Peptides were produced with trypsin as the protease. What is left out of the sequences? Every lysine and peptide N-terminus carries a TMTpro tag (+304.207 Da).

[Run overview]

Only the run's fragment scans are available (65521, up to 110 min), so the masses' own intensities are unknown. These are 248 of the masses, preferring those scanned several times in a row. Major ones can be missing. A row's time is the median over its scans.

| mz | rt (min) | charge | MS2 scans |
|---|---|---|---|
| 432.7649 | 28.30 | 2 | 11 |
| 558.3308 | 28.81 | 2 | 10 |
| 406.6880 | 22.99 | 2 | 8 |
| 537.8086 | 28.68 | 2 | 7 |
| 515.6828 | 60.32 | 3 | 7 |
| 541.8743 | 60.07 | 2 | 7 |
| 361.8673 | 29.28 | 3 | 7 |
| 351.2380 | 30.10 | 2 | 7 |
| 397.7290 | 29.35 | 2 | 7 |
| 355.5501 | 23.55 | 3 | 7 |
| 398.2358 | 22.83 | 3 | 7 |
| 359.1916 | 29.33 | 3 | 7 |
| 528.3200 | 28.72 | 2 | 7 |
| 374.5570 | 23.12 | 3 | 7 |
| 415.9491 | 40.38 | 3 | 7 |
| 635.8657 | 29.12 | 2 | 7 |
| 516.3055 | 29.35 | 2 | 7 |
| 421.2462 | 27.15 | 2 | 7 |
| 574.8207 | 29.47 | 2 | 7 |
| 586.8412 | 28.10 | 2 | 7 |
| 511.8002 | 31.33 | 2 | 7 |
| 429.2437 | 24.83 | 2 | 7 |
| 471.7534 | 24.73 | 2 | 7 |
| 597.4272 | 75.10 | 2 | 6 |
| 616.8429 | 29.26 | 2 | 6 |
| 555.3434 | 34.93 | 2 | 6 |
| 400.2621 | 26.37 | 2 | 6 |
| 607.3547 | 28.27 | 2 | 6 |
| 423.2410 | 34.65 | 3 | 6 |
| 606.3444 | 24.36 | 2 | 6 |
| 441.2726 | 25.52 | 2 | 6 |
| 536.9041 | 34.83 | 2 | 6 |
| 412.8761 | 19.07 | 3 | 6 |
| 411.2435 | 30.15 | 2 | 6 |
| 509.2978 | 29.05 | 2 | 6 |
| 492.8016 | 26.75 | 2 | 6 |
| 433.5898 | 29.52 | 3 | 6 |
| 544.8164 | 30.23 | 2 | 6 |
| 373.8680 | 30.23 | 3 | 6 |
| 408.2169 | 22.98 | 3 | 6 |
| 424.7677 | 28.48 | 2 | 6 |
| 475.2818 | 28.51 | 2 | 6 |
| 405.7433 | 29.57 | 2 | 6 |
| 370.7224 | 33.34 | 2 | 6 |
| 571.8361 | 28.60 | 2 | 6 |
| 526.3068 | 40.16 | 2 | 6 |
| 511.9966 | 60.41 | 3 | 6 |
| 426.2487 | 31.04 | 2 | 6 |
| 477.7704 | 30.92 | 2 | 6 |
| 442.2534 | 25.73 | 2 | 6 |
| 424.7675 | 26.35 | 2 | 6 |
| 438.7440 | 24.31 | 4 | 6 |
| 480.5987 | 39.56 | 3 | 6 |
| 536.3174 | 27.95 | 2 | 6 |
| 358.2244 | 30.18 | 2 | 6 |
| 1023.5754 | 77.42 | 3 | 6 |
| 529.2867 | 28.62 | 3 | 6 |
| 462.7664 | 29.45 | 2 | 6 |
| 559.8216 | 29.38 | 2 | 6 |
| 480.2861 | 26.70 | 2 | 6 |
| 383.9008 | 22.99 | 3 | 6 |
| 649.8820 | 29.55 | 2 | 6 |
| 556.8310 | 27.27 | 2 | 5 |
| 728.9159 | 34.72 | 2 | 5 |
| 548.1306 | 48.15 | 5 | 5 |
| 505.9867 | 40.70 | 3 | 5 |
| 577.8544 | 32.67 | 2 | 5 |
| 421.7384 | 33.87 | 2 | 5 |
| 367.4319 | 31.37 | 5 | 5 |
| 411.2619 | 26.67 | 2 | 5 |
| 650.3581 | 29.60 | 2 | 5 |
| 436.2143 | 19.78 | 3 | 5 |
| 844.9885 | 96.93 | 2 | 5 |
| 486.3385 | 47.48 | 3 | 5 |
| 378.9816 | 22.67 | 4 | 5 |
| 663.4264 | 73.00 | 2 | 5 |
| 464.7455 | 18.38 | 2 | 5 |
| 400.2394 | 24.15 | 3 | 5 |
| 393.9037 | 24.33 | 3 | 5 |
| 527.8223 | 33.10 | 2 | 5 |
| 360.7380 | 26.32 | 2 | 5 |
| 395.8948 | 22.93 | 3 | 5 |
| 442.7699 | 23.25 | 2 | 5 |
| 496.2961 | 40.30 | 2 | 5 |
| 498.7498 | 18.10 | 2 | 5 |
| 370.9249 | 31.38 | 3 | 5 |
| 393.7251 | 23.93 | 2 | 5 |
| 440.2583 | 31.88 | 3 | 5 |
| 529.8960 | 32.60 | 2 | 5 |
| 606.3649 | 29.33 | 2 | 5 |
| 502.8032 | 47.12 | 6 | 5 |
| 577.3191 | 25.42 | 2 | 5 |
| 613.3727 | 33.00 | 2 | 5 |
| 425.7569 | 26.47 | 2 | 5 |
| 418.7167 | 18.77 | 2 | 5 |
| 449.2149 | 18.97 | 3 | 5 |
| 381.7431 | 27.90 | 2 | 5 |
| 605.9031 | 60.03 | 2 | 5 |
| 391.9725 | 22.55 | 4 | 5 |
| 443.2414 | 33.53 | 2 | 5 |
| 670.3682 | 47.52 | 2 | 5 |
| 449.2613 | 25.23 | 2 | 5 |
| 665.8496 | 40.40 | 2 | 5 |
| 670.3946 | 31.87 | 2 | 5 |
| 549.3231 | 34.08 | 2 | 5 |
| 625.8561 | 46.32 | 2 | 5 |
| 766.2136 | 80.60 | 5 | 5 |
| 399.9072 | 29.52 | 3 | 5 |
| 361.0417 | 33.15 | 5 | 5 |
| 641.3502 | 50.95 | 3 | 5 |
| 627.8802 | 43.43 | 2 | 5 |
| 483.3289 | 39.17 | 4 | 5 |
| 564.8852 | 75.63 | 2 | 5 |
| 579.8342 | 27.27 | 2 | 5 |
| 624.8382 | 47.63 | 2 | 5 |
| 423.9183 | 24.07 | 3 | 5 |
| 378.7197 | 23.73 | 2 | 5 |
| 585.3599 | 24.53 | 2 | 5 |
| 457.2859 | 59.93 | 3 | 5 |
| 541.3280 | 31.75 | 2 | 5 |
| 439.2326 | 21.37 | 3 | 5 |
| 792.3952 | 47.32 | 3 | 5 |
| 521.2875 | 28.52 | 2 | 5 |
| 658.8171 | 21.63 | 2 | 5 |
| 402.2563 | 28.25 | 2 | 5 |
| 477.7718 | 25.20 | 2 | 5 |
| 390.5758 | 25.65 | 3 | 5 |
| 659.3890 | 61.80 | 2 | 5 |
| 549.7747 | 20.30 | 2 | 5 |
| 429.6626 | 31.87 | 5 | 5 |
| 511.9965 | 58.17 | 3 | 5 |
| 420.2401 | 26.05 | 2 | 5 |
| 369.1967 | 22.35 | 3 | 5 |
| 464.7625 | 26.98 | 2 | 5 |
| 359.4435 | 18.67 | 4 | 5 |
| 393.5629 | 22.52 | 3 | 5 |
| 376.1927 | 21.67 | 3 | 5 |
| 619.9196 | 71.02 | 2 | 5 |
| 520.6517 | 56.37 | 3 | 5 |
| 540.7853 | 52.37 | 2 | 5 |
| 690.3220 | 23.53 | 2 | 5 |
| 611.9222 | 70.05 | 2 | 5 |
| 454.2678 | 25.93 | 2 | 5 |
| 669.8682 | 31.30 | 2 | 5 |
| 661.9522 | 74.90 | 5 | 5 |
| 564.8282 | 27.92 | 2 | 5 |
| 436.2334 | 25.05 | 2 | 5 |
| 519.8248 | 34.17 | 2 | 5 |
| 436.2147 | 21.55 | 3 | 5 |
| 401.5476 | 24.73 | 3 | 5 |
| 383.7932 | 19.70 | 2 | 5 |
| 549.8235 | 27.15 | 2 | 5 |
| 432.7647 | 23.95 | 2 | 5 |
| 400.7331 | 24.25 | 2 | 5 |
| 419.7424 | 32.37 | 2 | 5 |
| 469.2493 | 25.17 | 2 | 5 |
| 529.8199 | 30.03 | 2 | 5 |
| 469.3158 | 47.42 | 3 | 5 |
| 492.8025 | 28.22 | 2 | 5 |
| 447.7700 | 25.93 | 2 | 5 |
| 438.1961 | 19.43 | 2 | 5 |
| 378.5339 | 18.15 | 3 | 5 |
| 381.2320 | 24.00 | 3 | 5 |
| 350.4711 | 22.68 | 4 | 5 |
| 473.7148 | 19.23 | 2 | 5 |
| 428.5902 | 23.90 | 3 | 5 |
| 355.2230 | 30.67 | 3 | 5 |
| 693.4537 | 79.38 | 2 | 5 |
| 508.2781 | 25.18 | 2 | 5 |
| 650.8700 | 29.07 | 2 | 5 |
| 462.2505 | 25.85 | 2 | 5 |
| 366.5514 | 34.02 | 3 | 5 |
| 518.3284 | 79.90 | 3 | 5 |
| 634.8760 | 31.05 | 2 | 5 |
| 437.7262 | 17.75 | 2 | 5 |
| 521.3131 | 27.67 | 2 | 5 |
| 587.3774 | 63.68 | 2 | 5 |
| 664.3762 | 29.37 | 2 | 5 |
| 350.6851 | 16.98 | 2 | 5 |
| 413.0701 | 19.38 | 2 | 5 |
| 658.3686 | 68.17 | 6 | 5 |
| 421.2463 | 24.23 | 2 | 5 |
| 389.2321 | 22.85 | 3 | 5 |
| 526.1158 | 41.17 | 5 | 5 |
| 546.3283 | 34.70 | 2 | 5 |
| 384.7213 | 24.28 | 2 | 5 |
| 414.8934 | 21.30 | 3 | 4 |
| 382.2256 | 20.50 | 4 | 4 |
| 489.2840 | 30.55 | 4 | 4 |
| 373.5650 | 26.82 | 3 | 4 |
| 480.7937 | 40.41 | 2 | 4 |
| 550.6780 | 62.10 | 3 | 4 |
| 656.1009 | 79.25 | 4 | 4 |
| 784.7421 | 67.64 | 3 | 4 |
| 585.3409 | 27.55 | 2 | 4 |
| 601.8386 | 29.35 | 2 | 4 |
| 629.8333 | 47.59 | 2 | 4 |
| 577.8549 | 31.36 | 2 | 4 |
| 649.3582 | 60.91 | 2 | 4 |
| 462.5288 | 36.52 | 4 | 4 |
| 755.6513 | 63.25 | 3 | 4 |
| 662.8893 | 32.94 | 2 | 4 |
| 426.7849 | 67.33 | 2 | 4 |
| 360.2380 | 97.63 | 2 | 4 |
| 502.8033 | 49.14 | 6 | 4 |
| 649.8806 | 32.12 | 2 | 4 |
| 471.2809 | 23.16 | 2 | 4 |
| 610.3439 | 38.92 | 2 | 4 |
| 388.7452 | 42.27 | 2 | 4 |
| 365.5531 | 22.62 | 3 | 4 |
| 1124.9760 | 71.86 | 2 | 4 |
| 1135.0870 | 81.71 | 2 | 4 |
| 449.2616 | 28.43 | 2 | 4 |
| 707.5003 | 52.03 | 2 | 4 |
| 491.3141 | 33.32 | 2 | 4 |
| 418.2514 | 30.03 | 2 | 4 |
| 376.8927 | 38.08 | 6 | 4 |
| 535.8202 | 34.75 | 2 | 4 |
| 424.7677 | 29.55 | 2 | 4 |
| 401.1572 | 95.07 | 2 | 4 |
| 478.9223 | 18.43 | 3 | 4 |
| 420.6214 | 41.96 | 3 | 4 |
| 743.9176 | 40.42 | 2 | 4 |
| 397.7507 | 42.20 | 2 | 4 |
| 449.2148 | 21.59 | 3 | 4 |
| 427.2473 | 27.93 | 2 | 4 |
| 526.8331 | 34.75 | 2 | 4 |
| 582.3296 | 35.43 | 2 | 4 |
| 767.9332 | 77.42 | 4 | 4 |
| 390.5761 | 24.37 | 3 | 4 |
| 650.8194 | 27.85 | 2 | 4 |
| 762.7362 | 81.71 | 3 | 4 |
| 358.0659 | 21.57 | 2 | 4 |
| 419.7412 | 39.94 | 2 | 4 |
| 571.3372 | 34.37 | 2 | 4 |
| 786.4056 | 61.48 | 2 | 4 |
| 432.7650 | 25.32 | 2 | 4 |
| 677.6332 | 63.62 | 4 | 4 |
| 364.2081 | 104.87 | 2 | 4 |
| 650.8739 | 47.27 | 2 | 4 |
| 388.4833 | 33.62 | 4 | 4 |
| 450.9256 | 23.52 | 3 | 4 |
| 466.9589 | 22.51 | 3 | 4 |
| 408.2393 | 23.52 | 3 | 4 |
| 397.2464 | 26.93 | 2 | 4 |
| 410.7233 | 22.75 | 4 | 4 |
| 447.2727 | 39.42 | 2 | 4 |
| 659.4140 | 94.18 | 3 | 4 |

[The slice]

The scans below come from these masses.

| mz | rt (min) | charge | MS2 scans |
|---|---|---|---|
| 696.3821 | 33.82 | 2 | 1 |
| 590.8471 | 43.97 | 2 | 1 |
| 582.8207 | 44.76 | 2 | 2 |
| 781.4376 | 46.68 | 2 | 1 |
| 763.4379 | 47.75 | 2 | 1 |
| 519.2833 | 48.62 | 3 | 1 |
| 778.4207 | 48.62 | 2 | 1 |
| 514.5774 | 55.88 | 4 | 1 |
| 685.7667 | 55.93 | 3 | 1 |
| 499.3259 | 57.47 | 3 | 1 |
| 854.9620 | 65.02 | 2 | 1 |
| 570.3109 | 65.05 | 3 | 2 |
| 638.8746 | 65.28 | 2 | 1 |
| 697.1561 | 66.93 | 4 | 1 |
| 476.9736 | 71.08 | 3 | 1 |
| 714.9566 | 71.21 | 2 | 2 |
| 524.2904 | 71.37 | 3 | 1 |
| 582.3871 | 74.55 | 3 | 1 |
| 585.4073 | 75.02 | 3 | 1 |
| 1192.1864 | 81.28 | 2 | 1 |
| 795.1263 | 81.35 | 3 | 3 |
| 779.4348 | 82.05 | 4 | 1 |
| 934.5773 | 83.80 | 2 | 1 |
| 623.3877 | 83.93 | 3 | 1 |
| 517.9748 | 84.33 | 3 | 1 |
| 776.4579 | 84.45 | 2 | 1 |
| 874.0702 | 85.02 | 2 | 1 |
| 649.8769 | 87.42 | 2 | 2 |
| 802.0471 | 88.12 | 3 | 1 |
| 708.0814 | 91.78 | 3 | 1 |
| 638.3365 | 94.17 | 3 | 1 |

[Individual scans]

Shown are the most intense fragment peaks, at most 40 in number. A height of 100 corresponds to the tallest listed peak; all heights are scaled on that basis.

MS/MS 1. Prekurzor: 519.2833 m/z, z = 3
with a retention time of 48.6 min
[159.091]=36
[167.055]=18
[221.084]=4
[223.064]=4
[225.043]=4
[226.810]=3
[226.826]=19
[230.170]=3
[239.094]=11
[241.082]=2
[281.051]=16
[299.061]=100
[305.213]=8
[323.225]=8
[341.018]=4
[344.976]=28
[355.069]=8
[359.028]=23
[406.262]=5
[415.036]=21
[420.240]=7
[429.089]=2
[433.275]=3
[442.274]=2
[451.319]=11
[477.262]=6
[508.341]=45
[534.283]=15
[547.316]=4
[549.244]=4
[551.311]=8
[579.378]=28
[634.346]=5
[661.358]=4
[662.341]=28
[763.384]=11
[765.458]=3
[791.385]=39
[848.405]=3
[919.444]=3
Candidate sequences:
1. DGGQEWAGK - 99%
Peaks accounted for:
immonium W 159.091
tag ion 305.213
b1 420.240
y1 451.319
b2 477.262
y2 508.341
b3 534.283
y3 579.378
a4 634.346
b4 662.341
a5 763.384
y4 765.458
b5 791.385

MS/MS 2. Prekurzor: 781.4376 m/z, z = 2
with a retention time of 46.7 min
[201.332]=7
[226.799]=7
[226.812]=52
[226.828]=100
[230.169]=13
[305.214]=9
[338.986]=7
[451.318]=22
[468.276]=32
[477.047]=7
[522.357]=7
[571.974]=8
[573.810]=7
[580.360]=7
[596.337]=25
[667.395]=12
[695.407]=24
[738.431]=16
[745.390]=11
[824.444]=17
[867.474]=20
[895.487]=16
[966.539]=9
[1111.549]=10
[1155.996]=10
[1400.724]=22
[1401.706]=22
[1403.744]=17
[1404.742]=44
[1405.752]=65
Candidate sequences:
1. YQVEASEK - 99%
Peaks accounted for:
tag ion 305.214
y1 451.318
b1 468.276
y2 580.360
b2 596.337
y3 667.395
b3 695.407
y4 738.431
b4 824.444
y5 867.474
b5 895.487
y6 966.539
b7 1111.549

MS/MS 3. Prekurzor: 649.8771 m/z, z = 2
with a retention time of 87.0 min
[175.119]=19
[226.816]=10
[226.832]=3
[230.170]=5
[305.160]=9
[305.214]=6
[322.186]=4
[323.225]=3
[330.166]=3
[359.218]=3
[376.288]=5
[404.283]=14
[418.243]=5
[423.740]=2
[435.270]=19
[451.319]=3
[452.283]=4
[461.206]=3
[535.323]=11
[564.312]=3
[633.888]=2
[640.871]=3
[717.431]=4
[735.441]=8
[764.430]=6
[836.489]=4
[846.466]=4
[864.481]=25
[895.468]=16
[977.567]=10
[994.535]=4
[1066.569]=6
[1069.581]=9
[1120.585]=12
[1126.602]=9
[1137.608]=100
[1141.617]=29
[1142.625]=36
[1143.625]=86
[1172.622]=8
Candidate sequences:
1. VMLSELFR - 99%
Peaks accounted for:
y1 175.119
y2-NH3 305.160
tag ion 305.214
y2 322.186
internal LSE 330.166
a1 376.288
b1 404.283
y3-NH3 418.243
y3 435.270
internal MLSE 461.206
b2 535.323
y4 564.312
p-H2O 2+ 640.871
b4-H2O 717.431
b4 735.441
y6 764.430
a5 836.489
b5-H2O 846.466
b5 864.481
y7 895.468
b6 977.567

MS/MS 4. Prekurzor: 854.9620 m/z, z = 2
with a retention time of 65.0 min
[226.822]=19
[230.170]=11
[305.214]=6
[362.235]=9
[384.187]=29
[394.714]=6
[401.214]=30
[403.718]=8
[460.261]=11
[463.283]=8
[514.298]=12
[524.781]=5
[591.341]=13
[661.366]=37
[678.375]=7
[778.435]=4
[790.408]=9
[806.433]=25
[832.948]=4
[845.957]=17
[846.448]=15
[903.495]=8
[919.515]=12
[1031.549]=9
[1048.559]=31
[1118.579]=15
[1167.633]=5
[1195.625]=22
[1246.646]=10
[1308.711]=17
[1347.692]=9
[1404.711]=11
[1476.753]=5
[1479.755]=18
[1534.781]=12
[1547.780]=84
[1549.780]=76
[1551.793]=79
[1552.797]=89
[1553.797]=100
Candidate sequences:
1. GTQSQLEFLPER - 99%
Peaks accounted for:
tag ion 305.214
b1 362.235
y3-NH3 384.187
y3 401.214
b2 463.283
y4 514.298
b3 591.341
y5 661.366
b4 678.375
a5 778.435
y6 790.408
b5 806.433
p-H2O 2+ 845.957
p-NH3 2+ 846.448
y7 903.495
b6 919.515
y8 1031.549
b7 1048.559
y9 1118.579
a8 1167.633
b8 1195.625
y10 1246.646
b9 1308.711
y11 1347.692

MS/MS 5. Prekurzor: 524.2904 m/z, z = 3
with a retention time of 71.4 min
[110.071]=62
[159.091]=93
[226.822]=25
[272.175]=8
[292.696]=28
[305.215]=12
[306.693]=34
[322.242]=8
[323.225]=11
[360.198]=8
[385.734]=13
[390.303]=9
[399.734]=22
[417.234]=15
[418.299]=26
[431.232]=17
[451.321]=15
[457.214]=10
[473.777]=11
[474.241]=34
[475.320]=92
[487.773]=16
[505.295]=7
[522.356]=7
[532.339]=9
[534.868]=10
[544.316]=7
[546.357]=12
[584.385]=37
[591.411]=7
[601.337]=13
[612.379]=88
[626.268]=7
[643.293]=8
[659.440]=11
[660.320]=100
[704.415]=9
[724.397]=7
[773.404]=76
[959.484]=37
Candidate sequences:
1. IGHWLWNQGR - 99%
Peaks accounted for:
immonium H 110.071
immonium W 159.091
tag ion 305.215
b3 2+ 306.693
y3 360.198
a1 390.303
b4 2+ 399.734
b1 418.299
y4-NH3 457.214
y4 474.241
b2 475.320
a3 584.385
b3 612.379
y5-NH3 643.293
y5 660.320
y6 773.404
y7 959.484

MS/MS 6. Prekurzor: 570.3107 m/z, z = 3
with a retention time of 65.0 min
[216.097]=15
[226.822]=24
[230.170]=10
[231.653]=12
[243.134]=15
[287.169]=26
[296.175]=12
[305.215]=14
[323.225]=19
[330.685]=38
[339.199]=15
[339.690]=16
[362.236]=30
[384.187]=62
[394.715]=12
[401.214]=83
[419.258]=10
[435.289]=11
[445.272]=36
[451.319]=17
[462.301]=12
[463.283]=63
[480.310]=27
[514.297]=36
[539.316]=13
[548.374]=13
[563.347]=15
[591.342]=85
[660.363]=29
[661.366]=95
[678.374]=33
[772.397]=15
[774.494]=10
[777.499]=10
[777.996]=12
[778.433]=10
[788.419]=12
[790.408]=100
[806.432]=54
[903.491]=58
The same neutral mass as scan 4, in a different charge state and at about the same time. The peaks in common include scan 4's b3, b4, b5, y3, y4, y5, y6 and y7.
Candidate sequences:
1. GTQSQLEFLPER - 99%
Peaks accounted for:
internal QS 216.097
internal LE 243.134
tag ion 305.215
b1 362.236
y3-NH3 384.187
y3 401.214
a2 435.289
b2-H2O 445.272
b2 463.283
y4 514.297
a3 563.347
b3 591.342
b4-H2O 660.363
y5 661.366
b4 678.374
y6-H2O 772.397
a5 778.433
b5-H2O 788.419
y6 790.408
b5 806.432
y7 903.491

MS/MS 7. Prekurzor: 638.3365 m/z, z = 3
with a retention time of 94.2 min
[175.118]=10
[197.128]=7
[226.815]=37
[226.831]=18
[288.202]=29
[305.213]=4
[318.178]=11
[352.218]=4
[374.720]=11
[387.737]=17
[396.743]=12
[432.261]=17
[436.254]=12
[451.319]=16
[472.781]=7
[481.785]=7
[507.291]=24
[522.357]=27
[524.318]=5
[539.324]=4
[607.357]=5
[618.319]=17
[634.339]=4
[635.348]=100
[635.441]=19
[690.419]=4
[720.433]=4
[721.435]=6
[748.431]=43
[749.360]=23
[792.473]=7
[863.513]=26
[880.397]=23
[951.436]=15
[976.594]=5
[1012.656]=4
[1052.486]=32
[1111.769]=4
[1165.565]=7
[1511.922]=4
Candidate sequences:
1. MAQILTAMMTNDLR - 99%
Peaks accounted for:
y1 175.118
y2 288.202
tag ion 305.213
b1 436.254
b2 507.291
a3 607.357
y5 618.319
b3 635.348
a4 720.433
b4 748.431
y6 749.360
y7 880.397
y8 951.436
y9 1052.486
y10 1165.565
Probable co-eluting peptide: TTLTAAITTVLAK [z=3] - y1 451.319, y2 522.357, y3 635.441, b4 721.435, b5 792.473, b6 863.513, b7 976.594

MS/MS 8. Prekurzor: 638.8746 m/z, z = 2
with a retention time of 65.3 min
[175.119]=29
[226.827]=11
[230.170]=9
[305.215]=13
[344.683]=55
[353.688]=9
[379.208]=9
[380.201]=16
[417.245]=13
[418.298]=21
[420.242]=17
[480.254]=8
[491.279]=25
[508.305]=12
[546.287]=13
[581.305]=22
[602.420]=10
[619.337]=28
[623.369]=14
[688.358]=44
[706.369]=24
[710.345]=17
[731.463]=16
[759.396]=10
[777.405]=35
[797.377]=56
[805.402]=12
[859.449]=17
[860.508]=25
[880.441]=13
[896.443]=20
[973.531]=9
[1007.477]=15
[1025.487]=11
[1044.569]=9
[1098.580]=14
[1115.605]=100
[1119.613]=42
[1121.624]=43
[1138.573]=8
Candidate sequences:
1. ILAEEIER - 98%
Peaks accounted for:
y1 175.119
tag ion 305.215
y3 417.245
b1 418.298
y4 546.287
b3 602.420
b4 731.463
y7 859.449
b5 860.508

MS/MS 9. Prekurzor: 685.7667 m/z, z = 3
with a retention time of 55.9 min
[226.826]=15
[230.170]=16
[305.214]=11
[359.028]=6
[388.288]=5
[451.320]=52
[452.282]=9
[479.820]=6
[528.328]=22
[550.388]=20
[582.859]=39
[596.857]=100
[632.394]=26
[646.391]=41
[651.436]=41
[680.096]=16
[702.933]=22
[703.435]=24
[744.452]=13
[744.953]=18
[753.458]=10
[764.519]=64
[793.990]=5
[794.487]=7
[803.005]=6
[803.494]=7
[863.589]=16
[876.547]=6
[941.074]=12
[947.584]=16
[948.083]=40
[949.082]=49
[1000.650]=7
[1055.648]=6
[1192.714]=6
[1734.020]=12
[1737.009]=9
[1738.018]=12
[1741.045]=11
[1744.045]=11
Candidate sequences:
1. FKGNHVLTVK - 99%
Peaks accounted for:
tag ion 305.214
y1 451.320
b1 452.282
b4 2+ 528.328
y2 550.388
b5 2+ 596.857
b6 2+ 646.391
y3 651.436
p-NH3 3+ 680.096
b7 2+ 702.933
b7 2+ iso1 703.435
b8-H2O 2+ 744.452
b8-H2O 2+ iso1 744.953
b8 2+ 753.458
y4 764.519
b9-H2O 2+ 793.990
b9-H2O 2+ iso1 794.487
y5 863.589
y6 1000.650
b4 1055.648
b5 1192.714

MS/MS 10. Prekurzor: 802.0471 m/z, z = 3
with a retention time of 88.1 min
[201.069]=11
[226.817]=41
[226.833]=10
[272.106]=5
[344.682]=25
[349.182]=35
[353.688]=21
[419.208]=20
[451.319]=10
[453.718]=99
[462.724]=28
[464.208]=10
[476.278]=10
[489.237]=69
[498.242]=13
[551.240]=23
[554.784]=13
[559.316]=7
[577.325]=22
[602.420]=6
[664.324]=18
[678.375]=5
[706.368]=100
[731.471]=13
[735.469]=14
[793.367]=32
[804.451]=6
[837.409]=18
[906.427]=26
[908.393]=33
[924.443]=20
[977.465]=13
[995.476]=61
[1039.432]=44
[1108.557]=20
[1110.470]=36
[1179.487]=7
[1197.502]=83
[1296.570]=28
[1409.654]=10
Candidate sequences:
1. GNTEMSALVSAMDEISDSSR - 99%
Peaks accounted for:
y3 349.182
y4 464.208
b2 476.278
y5 551.240
b3-H2O 559.316
b3 577.325
y6 664.324
a4 678.375
b4 706.368
y7 793.367
b5 837.409
b6-H2O 906.427
y8 908.393
b6 924.443
b7-H2O 977.465
b7 995.476
y9 1039.432
b8 1108.557
y10 1110.470
y11-H2O 1179.487
y11 1197.502
y12 1296.570
y13 1409.654

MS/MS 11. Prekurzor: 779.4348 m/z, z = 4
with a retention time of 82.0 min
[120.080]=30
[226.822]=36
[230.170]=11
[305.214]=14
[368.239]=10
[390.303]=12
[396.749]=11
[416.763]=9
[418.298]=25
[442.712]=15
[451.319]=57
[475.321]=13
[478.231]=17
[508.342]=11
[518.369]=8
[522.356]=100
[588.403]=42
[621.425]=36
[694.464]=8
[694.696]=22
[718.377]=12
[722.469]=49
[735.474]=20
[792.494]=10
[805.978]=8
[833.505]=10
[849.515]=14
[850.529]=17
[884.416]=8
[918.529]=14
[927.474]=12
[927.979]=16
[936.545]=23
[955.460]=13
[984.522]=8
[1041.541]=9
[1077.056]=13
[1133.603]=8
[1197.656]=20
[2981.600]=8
Candidate sequences:
1. IGIFGGSFNPPHMGHINAIQTVAK - 99%
Peaks accounted for:
immonium F 120.080
tag ion 305.214
a1 390.303
y5-H2O 2+ 416.763
b1 418.298
y1 451.319
b2 475.321
y2 522.356
b3 588.403
y3 621.425
y4 722.469
b4 735.474
b5 792.494
y5-NH3 833.505
b6 849.515
y5 850.529
b7-H2O 918.529
b15 2+ 927.474
b15 2+ iso1 927.979
b7 936.545
y18 2+ 1133.603
b9 1197.656

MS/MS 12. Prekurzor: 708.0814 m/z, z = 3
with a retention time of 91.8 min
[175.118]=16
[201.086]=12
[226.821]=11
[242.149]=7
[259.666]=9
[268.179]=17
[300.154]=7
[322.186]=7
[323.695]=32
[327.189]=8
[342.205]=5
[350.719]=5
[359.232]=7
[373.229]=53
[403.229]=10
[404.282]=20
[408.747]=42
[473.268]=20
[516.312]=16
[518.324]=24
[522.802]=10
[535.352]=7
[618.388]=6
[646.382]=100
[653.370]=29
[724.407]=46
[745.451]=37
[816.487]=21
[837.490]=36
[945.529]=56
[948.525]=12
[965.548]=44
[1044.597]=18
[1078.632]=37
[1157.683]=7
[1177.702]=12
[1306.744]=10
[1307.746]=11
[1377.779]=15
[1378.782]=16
Candidate sequences:
1. VNQVAEVLQLAHLLDR - 99%
Peaks accounted for:
y1 175.118
internal AE 201.086
internal LQ 242.149
internal VAE 300.154
internal LAH 322.186
y5 2+ 327.189
y3 403.229
b1 404.282
y4 516.312
b2 518.324
a3 618.388
b3 646.382
y5 653.370
y6 724.407
b4 745.451
b5 816.487
y7 837.490
b6 945.529
y8-NH3 948.525
y8 965.548
b7 1044.597
y9 1078.632
b8 1157.683
y10 1177.702
y11 1306.744
y11 iso1 1307.746
y12 1377.779
y12 iso1 1378.782

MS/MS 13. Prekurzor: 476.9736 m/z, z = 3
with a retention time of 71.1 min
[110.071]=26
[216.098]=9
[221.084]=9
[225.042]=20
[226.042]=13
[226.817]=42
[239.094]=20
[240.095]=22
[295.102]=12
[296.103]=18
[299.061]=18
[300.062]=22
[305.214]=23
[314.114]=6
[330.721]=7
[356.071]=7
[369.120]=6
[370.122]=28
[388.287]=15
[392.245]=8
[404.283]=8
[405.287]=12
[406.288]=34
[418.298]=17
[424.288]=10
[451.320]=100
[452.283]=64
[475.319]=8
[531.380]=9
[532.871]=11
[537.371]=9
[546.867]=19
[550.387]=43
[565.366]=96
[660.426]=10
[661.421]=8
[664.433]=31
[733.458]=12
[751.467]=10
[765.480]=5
Candidate sequences:
1. FLVSQVK - 99%
Peaks accounted for:
internal SQ 216.098
tag ion 305.214
a1 424.288
y1 451.320
b1 452.283
a2 537.371
y2 550.387
b2 565.366
y3-NH3 661.421
b3 664.433
b4-H2O 733.458
b4 751.467
y4 765.480

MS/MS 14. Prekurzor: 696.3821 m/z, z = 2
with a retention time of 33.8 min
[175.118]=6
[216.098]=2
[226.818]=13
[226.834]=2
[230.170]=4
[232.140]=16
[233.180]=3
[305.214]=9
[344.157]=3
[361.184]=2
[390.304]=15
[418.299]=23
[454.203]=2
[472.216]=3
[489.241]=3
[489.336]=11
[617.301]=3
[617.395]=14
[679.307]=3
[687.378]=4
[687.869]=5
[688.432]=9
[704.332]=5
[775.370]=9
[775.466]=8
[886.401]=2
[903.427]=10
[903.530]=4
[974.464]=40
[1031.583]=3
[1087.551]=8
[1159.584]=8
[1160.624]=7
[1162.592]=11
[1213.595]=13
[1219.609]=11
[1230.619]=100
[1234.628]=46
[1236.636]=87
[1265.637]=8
Candidate sequences:
1. IAQASQQEGR - 99%
Peaks accounted for:
y1 175.118
y2 232.140
tag ion 305.214
y3-NH3 344.157
y3 361.184
a1 390.304
b1 418.299
y4-NH3 472.216
y4 489.241
b2 489.336
y5 617.301
b3 617.395
p-H2O 2+ 687.378
p-NH3 2+ 687.869
b4 688.432
y6 704.332
y7 775.370
b5 775.466
y8-NH3 886.401
y8 903.427
b6 903.530
y9 974.464
b7 1031.583
b8 1160.624

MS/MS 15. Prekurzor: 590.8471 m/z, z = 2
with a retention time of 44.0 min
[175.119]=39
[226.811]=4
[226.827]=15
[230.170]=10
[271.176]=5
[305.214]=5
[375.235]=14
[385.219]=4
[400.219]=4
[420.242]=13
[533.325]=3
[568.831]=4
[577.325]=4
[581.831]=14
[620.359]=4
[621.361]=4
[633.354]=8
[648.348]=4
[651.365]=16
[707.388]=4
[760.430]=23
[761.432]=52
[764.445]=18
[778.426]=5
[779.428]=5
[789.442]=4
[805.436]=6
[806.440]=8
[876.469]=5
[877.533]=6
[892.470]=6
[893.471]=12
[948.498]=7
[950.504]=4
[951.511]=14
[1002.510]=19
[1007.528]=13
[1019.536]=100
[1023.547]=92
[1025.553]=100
Candidate sequences:
1. SASTIIER - 99%
Peaks accounted for:
y1 175.119
tag ion 305.214
y3-NH3 400.219
p-H2O 2+ 581.831
b4-H2O 633.354
b4 651.365
b5 764.445
y7 789.442
b6 877.533
Probable co-eluting peptide: DISSANLR [z=2] - b2 533.325, b3 620.359, b4 707.388, y7 760.430, b5 778.426, b6 892.470

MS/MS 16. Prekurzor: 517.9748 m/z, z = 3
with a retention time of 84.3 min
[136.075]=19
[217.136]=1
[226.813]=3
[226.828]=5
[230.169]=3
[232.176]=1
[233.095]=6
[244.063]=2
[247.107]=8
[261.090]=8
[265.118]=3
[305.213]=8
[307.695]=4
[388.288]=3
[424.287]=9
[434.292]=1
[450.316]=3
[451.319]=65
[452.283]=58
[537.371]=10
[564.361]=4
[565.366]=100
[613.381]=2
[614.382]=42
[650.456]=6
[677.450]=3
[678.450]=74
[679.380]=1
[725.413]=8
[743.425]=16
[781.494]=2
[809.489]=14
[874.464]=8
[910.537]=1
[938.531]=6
Candidate sequences:
1. FIIMEYK - 99%
Peaks accounted for:
immonium Y 136.075
internal ME-CO 233.095
internal ME 261.090
tag ion 305.213
y2 2+ 307.695
a1 424.287
y1-NH3 434.292
y1 451.319
b1 452.283
a2 537.371
b2 565.366
y2 614.382
a3 650.456
b3 678.450
y3-H2O 725.413
y3 743.425
a4 781.494
b4 809.489
y4 874.464
a5 910.537
b5 938.531

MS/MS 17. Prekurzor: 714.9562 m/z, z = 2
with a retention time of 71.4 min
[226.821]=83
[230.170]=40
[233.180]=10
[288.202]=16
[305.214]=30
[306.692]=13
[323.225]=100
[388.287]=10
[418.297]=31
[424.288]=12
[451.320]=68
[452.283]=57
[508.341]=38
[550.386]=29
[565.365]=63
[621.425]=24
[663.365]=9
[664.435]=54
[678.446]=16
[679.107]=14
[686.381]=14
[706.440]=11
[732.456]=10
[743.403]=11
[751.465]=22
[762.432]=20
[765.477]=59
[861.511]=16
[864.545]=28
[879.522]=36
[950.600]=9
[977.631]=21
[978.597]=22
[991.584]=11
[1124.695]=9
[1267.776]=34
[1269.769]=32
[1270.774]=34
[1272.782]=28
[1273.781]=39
Same neutral mass as scan 13, at another charge and at about the same time. The peaks in common include that scan's b1, b2, b3, b4, y1, y2 and y4.
Candidate sequences:
1. FLVSQVK - 99%
Peaks accounted for:
tag ion 305.214
a1 424.288
y1 451.320
b1 452.283
y2 550.386
b2 565.365
b3 664.435
y3 678.446
p-NH3 2+ 706.440
b4 751.465
y4 765.477
b5-H2O 861.511
y5 864.545
b5 879.522
a6 950.600
y6 977.631
b6 978.597

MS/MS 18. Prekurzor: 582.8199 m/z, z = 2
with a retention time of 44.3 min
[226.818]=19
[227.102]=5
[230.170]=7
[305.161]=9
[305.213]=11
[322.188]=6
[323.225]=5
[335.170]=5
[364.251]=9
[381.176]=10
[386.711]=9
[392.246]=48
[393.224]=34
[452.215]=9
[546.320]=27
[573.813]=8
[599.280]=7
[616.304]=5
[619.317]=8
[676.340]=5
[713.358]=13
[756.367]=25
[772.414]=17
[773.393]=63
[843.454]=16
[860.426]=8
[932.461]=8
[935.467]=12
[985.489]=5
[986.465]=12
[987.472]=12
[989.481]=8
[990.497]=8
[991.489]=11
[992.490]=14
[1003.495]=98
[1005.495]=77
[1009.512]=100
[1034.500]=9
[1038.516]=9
Candidate sequences:
1. SPGPEAFR - 99%
Peaks accounted for:
y2-NH3 305.161
tag ion 305.213
y2 322.188
a1 364.251
internal PGPE 381.176
b1 392.246
y3 393.224
internal PGPEA 452.215
b3 546.320
p-H2O 2+ 573.813
internal PGPEAF 599.280
y5 619.317
y6 676.340
y7-NH3 756.367
b5 772.414
y7 773.393
b6 843.454

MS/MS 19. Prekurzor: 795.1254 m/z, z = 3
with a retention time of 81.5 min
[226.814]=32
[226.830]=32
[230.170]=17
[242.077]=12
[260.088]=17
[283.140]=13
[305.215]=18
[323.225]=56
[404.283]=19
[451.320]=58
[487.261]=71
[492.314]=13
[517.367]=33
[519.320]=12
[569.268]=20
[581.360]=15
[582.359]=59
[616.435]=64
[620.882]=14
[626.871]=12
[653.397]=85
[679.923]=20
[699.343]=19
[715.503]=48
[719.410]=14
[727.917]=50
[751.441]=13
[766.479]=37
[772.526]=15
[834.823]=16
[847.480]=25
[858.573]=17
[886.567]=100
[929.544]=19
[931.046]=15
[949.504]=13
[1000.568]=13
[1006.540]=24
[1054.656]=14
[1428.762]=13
Candidate sequences:
1. VLVVGNPANTNAYIAMK - 99%
Peaks accounted for:
internal NPA 283.140
tag ion 305.215
b1 404.283
y1 451.320
b2 517.367
internal PANTNA 569.268
y2 582.359
b3 616.435
y3 653.397
b4 715.503
y4 766.479
b5 772.526
a6 858.573
b6 886.567
y5 929.544
b8 1054.656

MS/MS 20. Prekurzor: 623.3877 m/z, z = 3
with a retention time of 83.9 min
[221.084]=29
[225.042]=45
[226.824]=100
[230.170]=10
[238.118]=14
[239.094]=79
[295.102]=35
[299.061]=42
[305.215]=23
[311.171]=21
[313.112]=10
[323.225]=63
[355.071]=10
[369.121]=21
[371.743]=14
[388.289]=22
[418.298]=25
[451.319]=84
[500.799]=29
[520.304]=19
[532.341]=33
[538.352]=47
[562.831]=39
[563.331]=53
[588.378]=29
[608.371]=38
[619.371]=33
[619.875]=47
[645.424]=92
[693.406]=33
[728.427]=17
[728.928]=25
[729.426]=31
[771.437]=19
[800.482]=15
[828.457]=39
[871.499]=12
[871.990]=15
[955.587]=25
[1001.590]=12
Candidate sequences:
1. LNIPVNIYVSK - 99%
Peaks accounted for:
tag ion 305.215
internal PVN 311.171
b1 418.298
y1 451.319
b2 532.341
y2 538.352
b3 645.424
y4 800.482
b6 955.587

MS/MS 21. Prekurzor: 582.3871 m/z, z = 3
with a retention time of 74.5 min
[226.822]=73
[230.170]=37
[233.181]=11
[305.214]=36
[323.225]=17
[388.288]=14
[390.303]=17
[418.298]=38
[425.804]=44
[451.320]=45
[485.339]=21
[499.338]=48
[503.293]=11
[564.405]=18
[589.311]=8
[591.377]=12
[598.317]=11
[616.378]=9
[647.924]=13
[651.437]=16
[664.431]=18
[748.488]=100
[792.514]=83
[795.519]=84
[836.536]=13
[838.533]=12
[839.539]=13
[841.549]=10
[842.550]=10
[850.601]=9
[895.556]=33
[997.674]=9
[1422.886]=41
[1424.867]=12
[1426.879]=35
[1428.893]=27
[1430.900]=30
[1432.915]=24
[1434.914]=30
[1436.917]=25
Candidate sequences:
1. LKFPSLK - 99%
Peaks accounted for:
tag ion 305.214
a1 390.303
b1 418.298
b2 2+ 425.804
y1 451.320
b3 2+ 499.338
y2 564.405
b5 2+ 591.377
b6 2+ 647.924
y3 651.437
y6 2+ 664.431
y4 748.488
b2 850.601
y5 895.556
b3 997.674

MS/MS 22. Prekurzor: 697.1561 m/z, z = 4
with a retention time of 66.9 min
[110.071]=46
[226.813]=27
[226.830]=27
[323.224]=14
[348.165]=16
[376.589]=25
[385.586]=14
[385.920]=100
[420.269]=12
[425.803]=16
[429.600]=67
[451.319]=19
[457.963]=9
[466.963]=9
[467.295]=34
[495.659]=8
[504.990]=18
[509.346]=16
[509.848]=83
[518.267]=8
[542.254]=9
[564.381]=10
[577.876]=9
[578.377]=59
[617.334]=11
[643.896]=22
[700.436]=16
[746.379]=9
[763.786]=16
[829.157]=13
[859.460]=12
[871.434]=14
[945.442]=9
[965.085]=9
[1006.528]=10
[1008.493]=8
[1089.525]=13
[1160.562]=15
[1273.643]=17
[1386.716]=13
Candidate sequences:
1. KIPAHMIIIASHRPDITTY - 99%
Peaks accounted for:
immonium H 110.071
b5 3+ 385.920
b2 2+ 425.803
b6 3+ 429.600
b7 3+ 467.295
b8 3+ 504.990
b4 2+ 509.848
b5 2+ 578.377
b6 2+ 643.896
b7 2+ 700.436
b15 3+ 763.786
y9 1089.525
y10 1160.562
y11 1273.643

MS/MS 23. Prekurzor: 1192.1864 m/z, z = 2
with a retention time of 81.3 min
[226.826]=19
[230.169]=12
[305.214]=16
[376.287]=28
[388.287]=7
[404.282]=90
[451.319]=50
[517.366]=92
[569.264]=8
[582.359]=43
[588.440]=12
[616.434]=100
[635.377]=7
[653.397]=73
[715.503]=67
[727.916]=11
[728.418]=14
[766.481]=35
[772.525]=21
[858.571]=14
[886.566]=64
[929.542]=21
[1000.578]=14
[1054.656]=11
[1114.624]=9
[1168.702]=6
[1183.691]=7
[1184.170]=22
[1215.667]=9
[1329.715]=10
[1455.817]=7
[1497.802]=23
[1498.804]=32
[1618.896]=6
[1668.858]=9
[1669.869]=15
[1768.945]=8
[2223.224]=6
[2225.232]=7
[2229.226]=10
Same neutral mass as scan 19, in a different charge state and at about the same time. The peaks in common include that scan's b5, b6, b8, y1, y2, y3, y4 and y5.
Candidate sequences:
1. VLVVGNPANTNAYIAMK - 99%
Peaks accounted for:
tag ion 305.214
a1 376.287
b1 404.282
y1 451.319
b2 517.366
internal PANTNA 569.264
y2 582.359
a3 588.440
b3 616.434
y3 653.397
b4 715.503
y4 766.481
b5 772.525
a6 858.571
b6 886.566
y5 929.542
y6 1000.578
b8 1054.656
y7 1114.624
b9 1168.702
y8 1215.667
y9 1329.715
y11 1497.802
y11 iso1 1498.804
y13 1668.858
y13 iso1 1669.869

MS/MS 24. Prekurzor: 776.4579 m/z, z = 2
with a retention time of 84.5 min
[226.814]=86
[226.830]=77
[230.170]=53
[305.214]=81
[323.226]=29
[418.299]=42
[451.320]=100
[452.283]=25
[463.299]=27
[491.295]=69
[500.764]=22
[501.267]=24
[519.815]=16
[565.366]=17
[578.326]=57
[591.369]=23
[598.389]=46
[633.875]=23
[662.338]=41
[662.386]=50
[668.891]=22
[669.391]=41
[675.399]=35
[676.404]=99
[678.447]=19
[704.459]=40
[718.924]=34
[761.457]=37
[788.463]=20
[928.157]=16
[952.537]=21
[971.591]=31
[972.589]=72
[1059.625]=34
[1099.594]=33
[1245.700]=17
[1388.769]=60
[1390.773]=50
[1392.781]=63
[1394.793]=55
The same neutral mass as scan 16, at another charge and at about the same time. Recurring here: scan 16's b1, b2, b3 and y1.
Candidate sequences:
1. FIIMEYK - 85%
Peaks accounted for:
tag ion 305.214
y1 451.320
b1 452.283
b2 565.366
b3 678.447

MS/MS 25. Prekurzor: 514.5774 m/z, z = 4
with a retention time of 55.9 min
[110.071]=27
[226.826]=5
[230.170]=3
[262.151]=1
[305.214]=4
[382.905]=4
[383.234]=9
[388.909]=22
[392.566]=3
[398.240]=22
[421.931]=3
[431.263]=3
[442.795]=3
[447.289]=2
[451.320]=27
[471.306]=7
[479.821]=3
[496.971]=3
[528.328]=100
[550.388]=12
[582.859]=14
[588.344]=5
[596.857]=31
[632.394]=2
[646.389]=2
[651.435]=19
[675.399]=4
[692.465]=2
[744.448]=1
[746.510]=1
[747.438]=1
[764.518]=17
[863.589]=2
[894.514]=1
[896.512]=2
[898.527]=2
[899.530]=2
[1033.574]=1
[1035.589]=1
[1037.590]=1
The same neutral mass as scan 9, in a different charge state and at about the same time. Recurring here: scan 9's b4 2+, b5 2+, b6 2+, y1, y2, y3, y4 and y5.
Candidate sequences:
1. FKGNHVLTVK - 99%
Peaks accounted for:
immonium H 110.071
tag ion 305.214
b5 3+ 398.240
b6 3+ 431.263
b2 2+ 442.795
y1 451.320
b3 2+ 471.306
b4 2+ 528.328
y2 550.388
b5-NH3 2+ 588.344
b5 2+ 596.857
b6 2+ 646.389
y3 651.435
b8-H2O 2+ 744.448
y4-H2O 746.510
y4 764.518
y5 863.589

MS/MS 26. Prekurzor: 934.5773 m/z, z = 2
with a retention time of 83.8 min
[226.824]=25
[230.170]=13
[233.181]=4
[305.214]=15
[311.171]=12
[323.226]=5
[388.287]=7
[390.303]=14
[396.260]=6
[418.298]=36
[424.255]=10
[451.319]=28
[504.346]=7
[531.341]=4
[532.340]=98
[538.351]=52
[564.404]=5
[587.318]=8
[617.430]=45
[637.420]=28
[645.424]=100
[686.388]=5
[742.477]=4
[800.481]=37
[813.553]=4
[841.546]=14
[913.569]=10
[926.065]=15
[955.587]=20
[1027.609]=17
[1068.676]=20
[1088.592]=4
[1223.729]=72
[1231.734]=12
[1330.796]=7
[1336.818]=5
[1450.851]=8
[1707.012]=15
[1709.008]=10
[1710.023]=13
Same neutral mass as scan 20, in a different charge state and at about the same time. Shared peaks include that scan's b1, b2, b3, b6, y1, y2 and y4.
Candidate sequences:
1. LNIPVNIYVSK - 99%
Peaks accounted for:
tag ion 305.214
internal PVN 311.171
a1 390.303
b1 418.298
internal NIPV 424.255
y1 451.319
a2 504.346
b2 532.340
y2 538.351
internal PVNIY 587.318
a3 617.430
y3 637.420
b3 645.424
internal PVNIYV 686.388
b4 742.477
y4 800.481
a5 813.553
b5 841.546
y5 913.569
p-NH3 2+ 926.065
b6 955.587
y6 1027.609
b7 1068.676
y8 1223.729
b8 1231.734
b9 1330.796
y9 1336.818
y10 1450.851

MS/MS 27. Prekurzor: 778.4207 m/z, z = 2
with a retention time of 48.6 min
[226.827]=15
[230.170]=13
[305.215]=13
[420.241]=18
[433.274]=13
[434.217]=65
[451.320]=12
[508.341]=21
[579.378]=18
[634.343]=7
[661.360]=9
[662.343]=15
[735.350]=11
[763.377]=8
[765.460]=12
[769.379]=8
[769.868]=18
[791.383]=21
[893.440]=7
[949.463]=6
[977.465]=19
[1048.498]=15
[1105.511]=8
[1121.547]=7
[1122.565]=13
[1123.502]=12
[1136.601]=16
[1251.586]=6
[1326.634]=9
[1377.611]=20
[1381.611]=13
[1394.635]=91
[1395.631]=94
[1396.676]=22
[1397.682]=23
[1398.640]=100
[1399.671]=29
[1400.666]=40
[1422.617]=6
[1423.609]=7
The same neutral mass as scan 1, in a different charge state and at about the same time. Recurring here: scan 1's b1, b4, b5, y1, y2, y3 and y4.
Candidate sequences:
1. DGGQEWAGK - 99%
Peaks accounted for:
tag ion 305.215
b1 420.241
y1 451.320
y2 508.341
y3 579.378
a4 634.343
b4 662.343
y4 765.460
b5 791.383
a6 949.463
b6 977.465
b7 1048.498
y8 1136.601
Probable co-eluting peptide: QNNMTLDQMR [z=2] - y3 434.217, b3 661.360, y6 763.377, b5 893.440

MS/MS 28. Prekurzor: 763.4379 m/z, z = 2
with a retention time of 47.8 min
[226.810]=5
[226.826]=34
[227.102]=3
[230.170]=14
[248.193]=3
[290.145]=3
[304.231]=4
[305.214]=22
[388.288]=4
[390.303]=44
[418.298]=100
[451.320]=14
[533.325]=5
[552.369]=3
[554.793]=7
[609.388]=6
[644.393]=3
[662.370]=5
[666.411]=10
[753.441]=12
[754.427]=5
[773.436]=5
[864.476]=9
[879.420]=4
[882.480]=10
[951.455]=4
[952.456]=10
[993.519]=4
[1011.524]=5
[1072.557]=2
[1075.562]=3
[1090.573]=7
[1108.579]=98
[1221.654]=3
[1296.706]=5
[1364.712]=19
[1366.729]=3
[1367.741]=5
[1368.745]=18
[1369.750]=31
Candidate sequences:
1. IPQ[+0.9840]ESGGTK - 99%
Peaks accounted for:
internal PQ[+0.9840] 227.102
tag ion 305.214
a1 390.303
b1 418.298
y1 451.320
y2 552.369
y8 2+ 554.793
y3 609.388
b3 644.393
y4 666.411
y5 753.441
p-H2O 2+ 754.427
b4 773.436
y6-H2O 864.476
y6 882.480
y7-H2O 993.519
y7 1011.524
b8 1075.562
y8-H2O 1090.573
y8 1108.579

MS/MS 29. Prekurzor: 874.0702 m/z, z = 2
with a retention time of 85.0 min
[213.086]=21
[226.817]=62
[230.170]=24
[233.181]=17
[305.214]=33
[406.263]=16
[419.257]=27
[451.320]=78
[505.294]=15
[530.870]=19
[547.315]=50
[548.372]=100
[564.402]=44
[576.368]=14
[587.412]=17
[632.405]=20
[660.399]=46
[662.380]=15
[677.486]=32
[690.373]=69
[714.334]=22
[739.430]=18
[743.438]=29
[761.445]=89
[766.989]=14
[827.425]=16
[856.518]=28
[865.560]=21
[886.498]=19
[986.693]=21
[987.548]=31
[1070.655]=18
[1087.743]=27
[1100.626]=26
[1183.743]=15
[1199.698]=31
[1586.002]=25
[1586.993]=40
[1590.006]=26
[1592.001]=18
Candidate sequences:
1. NQITLPVILK - 99%
Peaks accounted for:
tag ion 305.214
b1 419.257
y1 451.320
b2 547.315
y2 564.402
a3 632.405
b3 660.399
y3 677.486
b4-H2O 743.438
b4 761.445
b5-H2O 856.518
p-NH3 2+ 865.560
y6 986.693
b7 1070.655
y7 1087.743
b8 1183.743

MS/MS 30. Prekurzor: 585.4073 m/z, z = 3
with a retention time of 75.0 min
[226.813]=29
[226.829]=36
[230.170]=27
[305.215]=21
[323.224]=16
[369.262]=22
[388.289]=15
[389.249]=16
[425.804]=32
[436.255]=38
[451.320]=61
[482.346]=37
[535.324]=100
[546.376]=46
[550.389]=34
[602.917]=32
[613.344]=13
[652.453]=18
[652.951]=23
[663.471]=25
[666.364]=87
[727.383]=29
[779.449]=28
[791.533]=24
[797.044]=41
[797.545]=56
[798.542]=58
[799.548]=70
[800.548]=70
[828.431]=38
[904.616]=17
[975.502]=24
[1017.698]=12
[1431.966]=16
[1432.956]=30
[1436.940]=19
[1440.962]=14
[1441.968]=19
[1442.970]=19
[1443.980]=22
Candidate sequences:
1. KLLQLVK - 99%
Peaks accounted for:
tag ion 305.215
b1 2+ 369.262
b2 2+ 425.804
y1 451.320
b3 2+ 482.346
b4 2+ 546.376
y2 550.389
b5 2+ 602.917
b6 2+ 652.453
b6 2+ iso1 652.951
y3 663.471
y4 791.533
y5 904.616
y6 1017.698
Probable co-eluting peptide: MVMLFTNSHTIR [z=3] - y3 389.249, b2 535.324, y5 613.344, b3 666.364, y6 727.383, b4 779.449, y7 828.431, y8 975.502

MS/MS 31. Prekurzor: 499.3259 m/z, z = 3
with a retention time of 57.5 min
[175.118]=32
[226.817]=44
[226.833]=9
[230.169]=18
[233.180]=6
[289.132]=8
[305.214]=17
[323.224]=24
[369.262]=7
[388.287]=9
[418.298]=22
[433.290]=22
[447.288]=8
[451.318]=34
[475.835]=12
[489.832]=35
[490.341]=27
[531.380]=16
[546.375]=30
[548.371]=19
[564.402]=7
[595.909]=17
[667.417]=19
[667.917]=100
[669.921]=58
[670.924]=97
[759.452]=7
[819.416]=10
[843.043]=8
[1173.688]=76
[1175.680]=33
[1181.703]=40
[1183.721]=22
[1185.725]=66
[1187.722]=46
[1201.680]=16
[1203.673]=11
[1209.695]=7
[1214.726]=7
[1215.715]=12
Candidate sequences:
1. KQLIVMR - 90%
Peaks accounted for:
y1 175.118
y2-NH3 289.132
tag ion 305.214
b1 2+ 369.262
b2 2+ 433.290
b3 2+ 489.832
b4 2+ 546.375
b5 2+ 595.909
y6 759.452

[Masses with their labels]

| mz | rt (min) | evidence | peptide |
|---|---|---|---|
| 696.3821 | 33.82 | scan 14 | IAQASQQEGR |
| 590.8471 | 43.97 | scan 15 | SASTIIER |
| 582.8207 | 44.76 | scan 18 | SPGPEAFR |
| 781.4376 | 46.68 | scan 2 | YQVEASEK |
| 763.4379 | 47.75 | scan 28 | IPQ[+0.9840]ESGGTK |
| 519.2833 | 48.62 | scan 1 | DGGQEWAGK |
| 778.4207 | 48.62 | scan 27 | DGGQEWAGK |
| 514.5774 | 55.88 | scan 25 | FKGNHVLTVK |
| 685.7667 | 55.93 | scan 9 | FKGNHVLTVK |
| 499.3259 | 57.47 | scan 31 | KQLIVMR |
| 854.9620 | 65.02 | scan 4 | GTQSQLEFLPER |
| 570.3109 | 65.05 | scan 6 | GTQSQLEFLPER |
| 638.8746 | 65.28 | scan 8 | ILAEEIER |
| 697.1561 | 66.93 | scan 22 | KIPAHMIIIASHRPDITTY |
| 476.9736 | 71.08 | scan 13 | FLVSQVK |
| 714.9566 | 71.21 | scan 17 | FLVSQVK |
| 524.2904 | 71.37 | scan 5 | IGHWLWNQGR |
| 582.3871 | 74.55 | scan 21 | LKFPSLK |
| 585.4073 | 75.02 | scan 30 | KLLQLVK |
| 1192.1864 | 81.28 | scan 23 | VLVVGNPANTNAYIAMK |
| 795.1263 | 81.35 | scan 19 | VLVVGNPANTNAYIAMK |
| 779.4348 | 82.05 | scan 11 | IGIFGGSFNPPHMGHINAIQTVAK |
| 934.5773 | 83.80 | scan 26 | LNIPVNIYVSK |
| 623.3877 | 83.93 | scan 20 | LNIPVNIYVSK |
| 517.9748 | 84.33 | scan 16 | FIIMEYK |
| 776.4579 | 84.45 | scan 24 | FIIMEYK |
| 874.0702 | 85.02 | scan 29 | NQITLPVILK |
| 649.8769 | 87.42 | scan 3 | VMLSELFR |
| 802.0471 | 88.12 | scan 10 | GNTEMSALVSAMDEISDSSR |
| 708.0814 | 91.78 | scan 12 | VNQVAEVLQLAHLLDR |
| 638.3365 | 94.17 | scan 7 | MAQILTAMMTNDLR |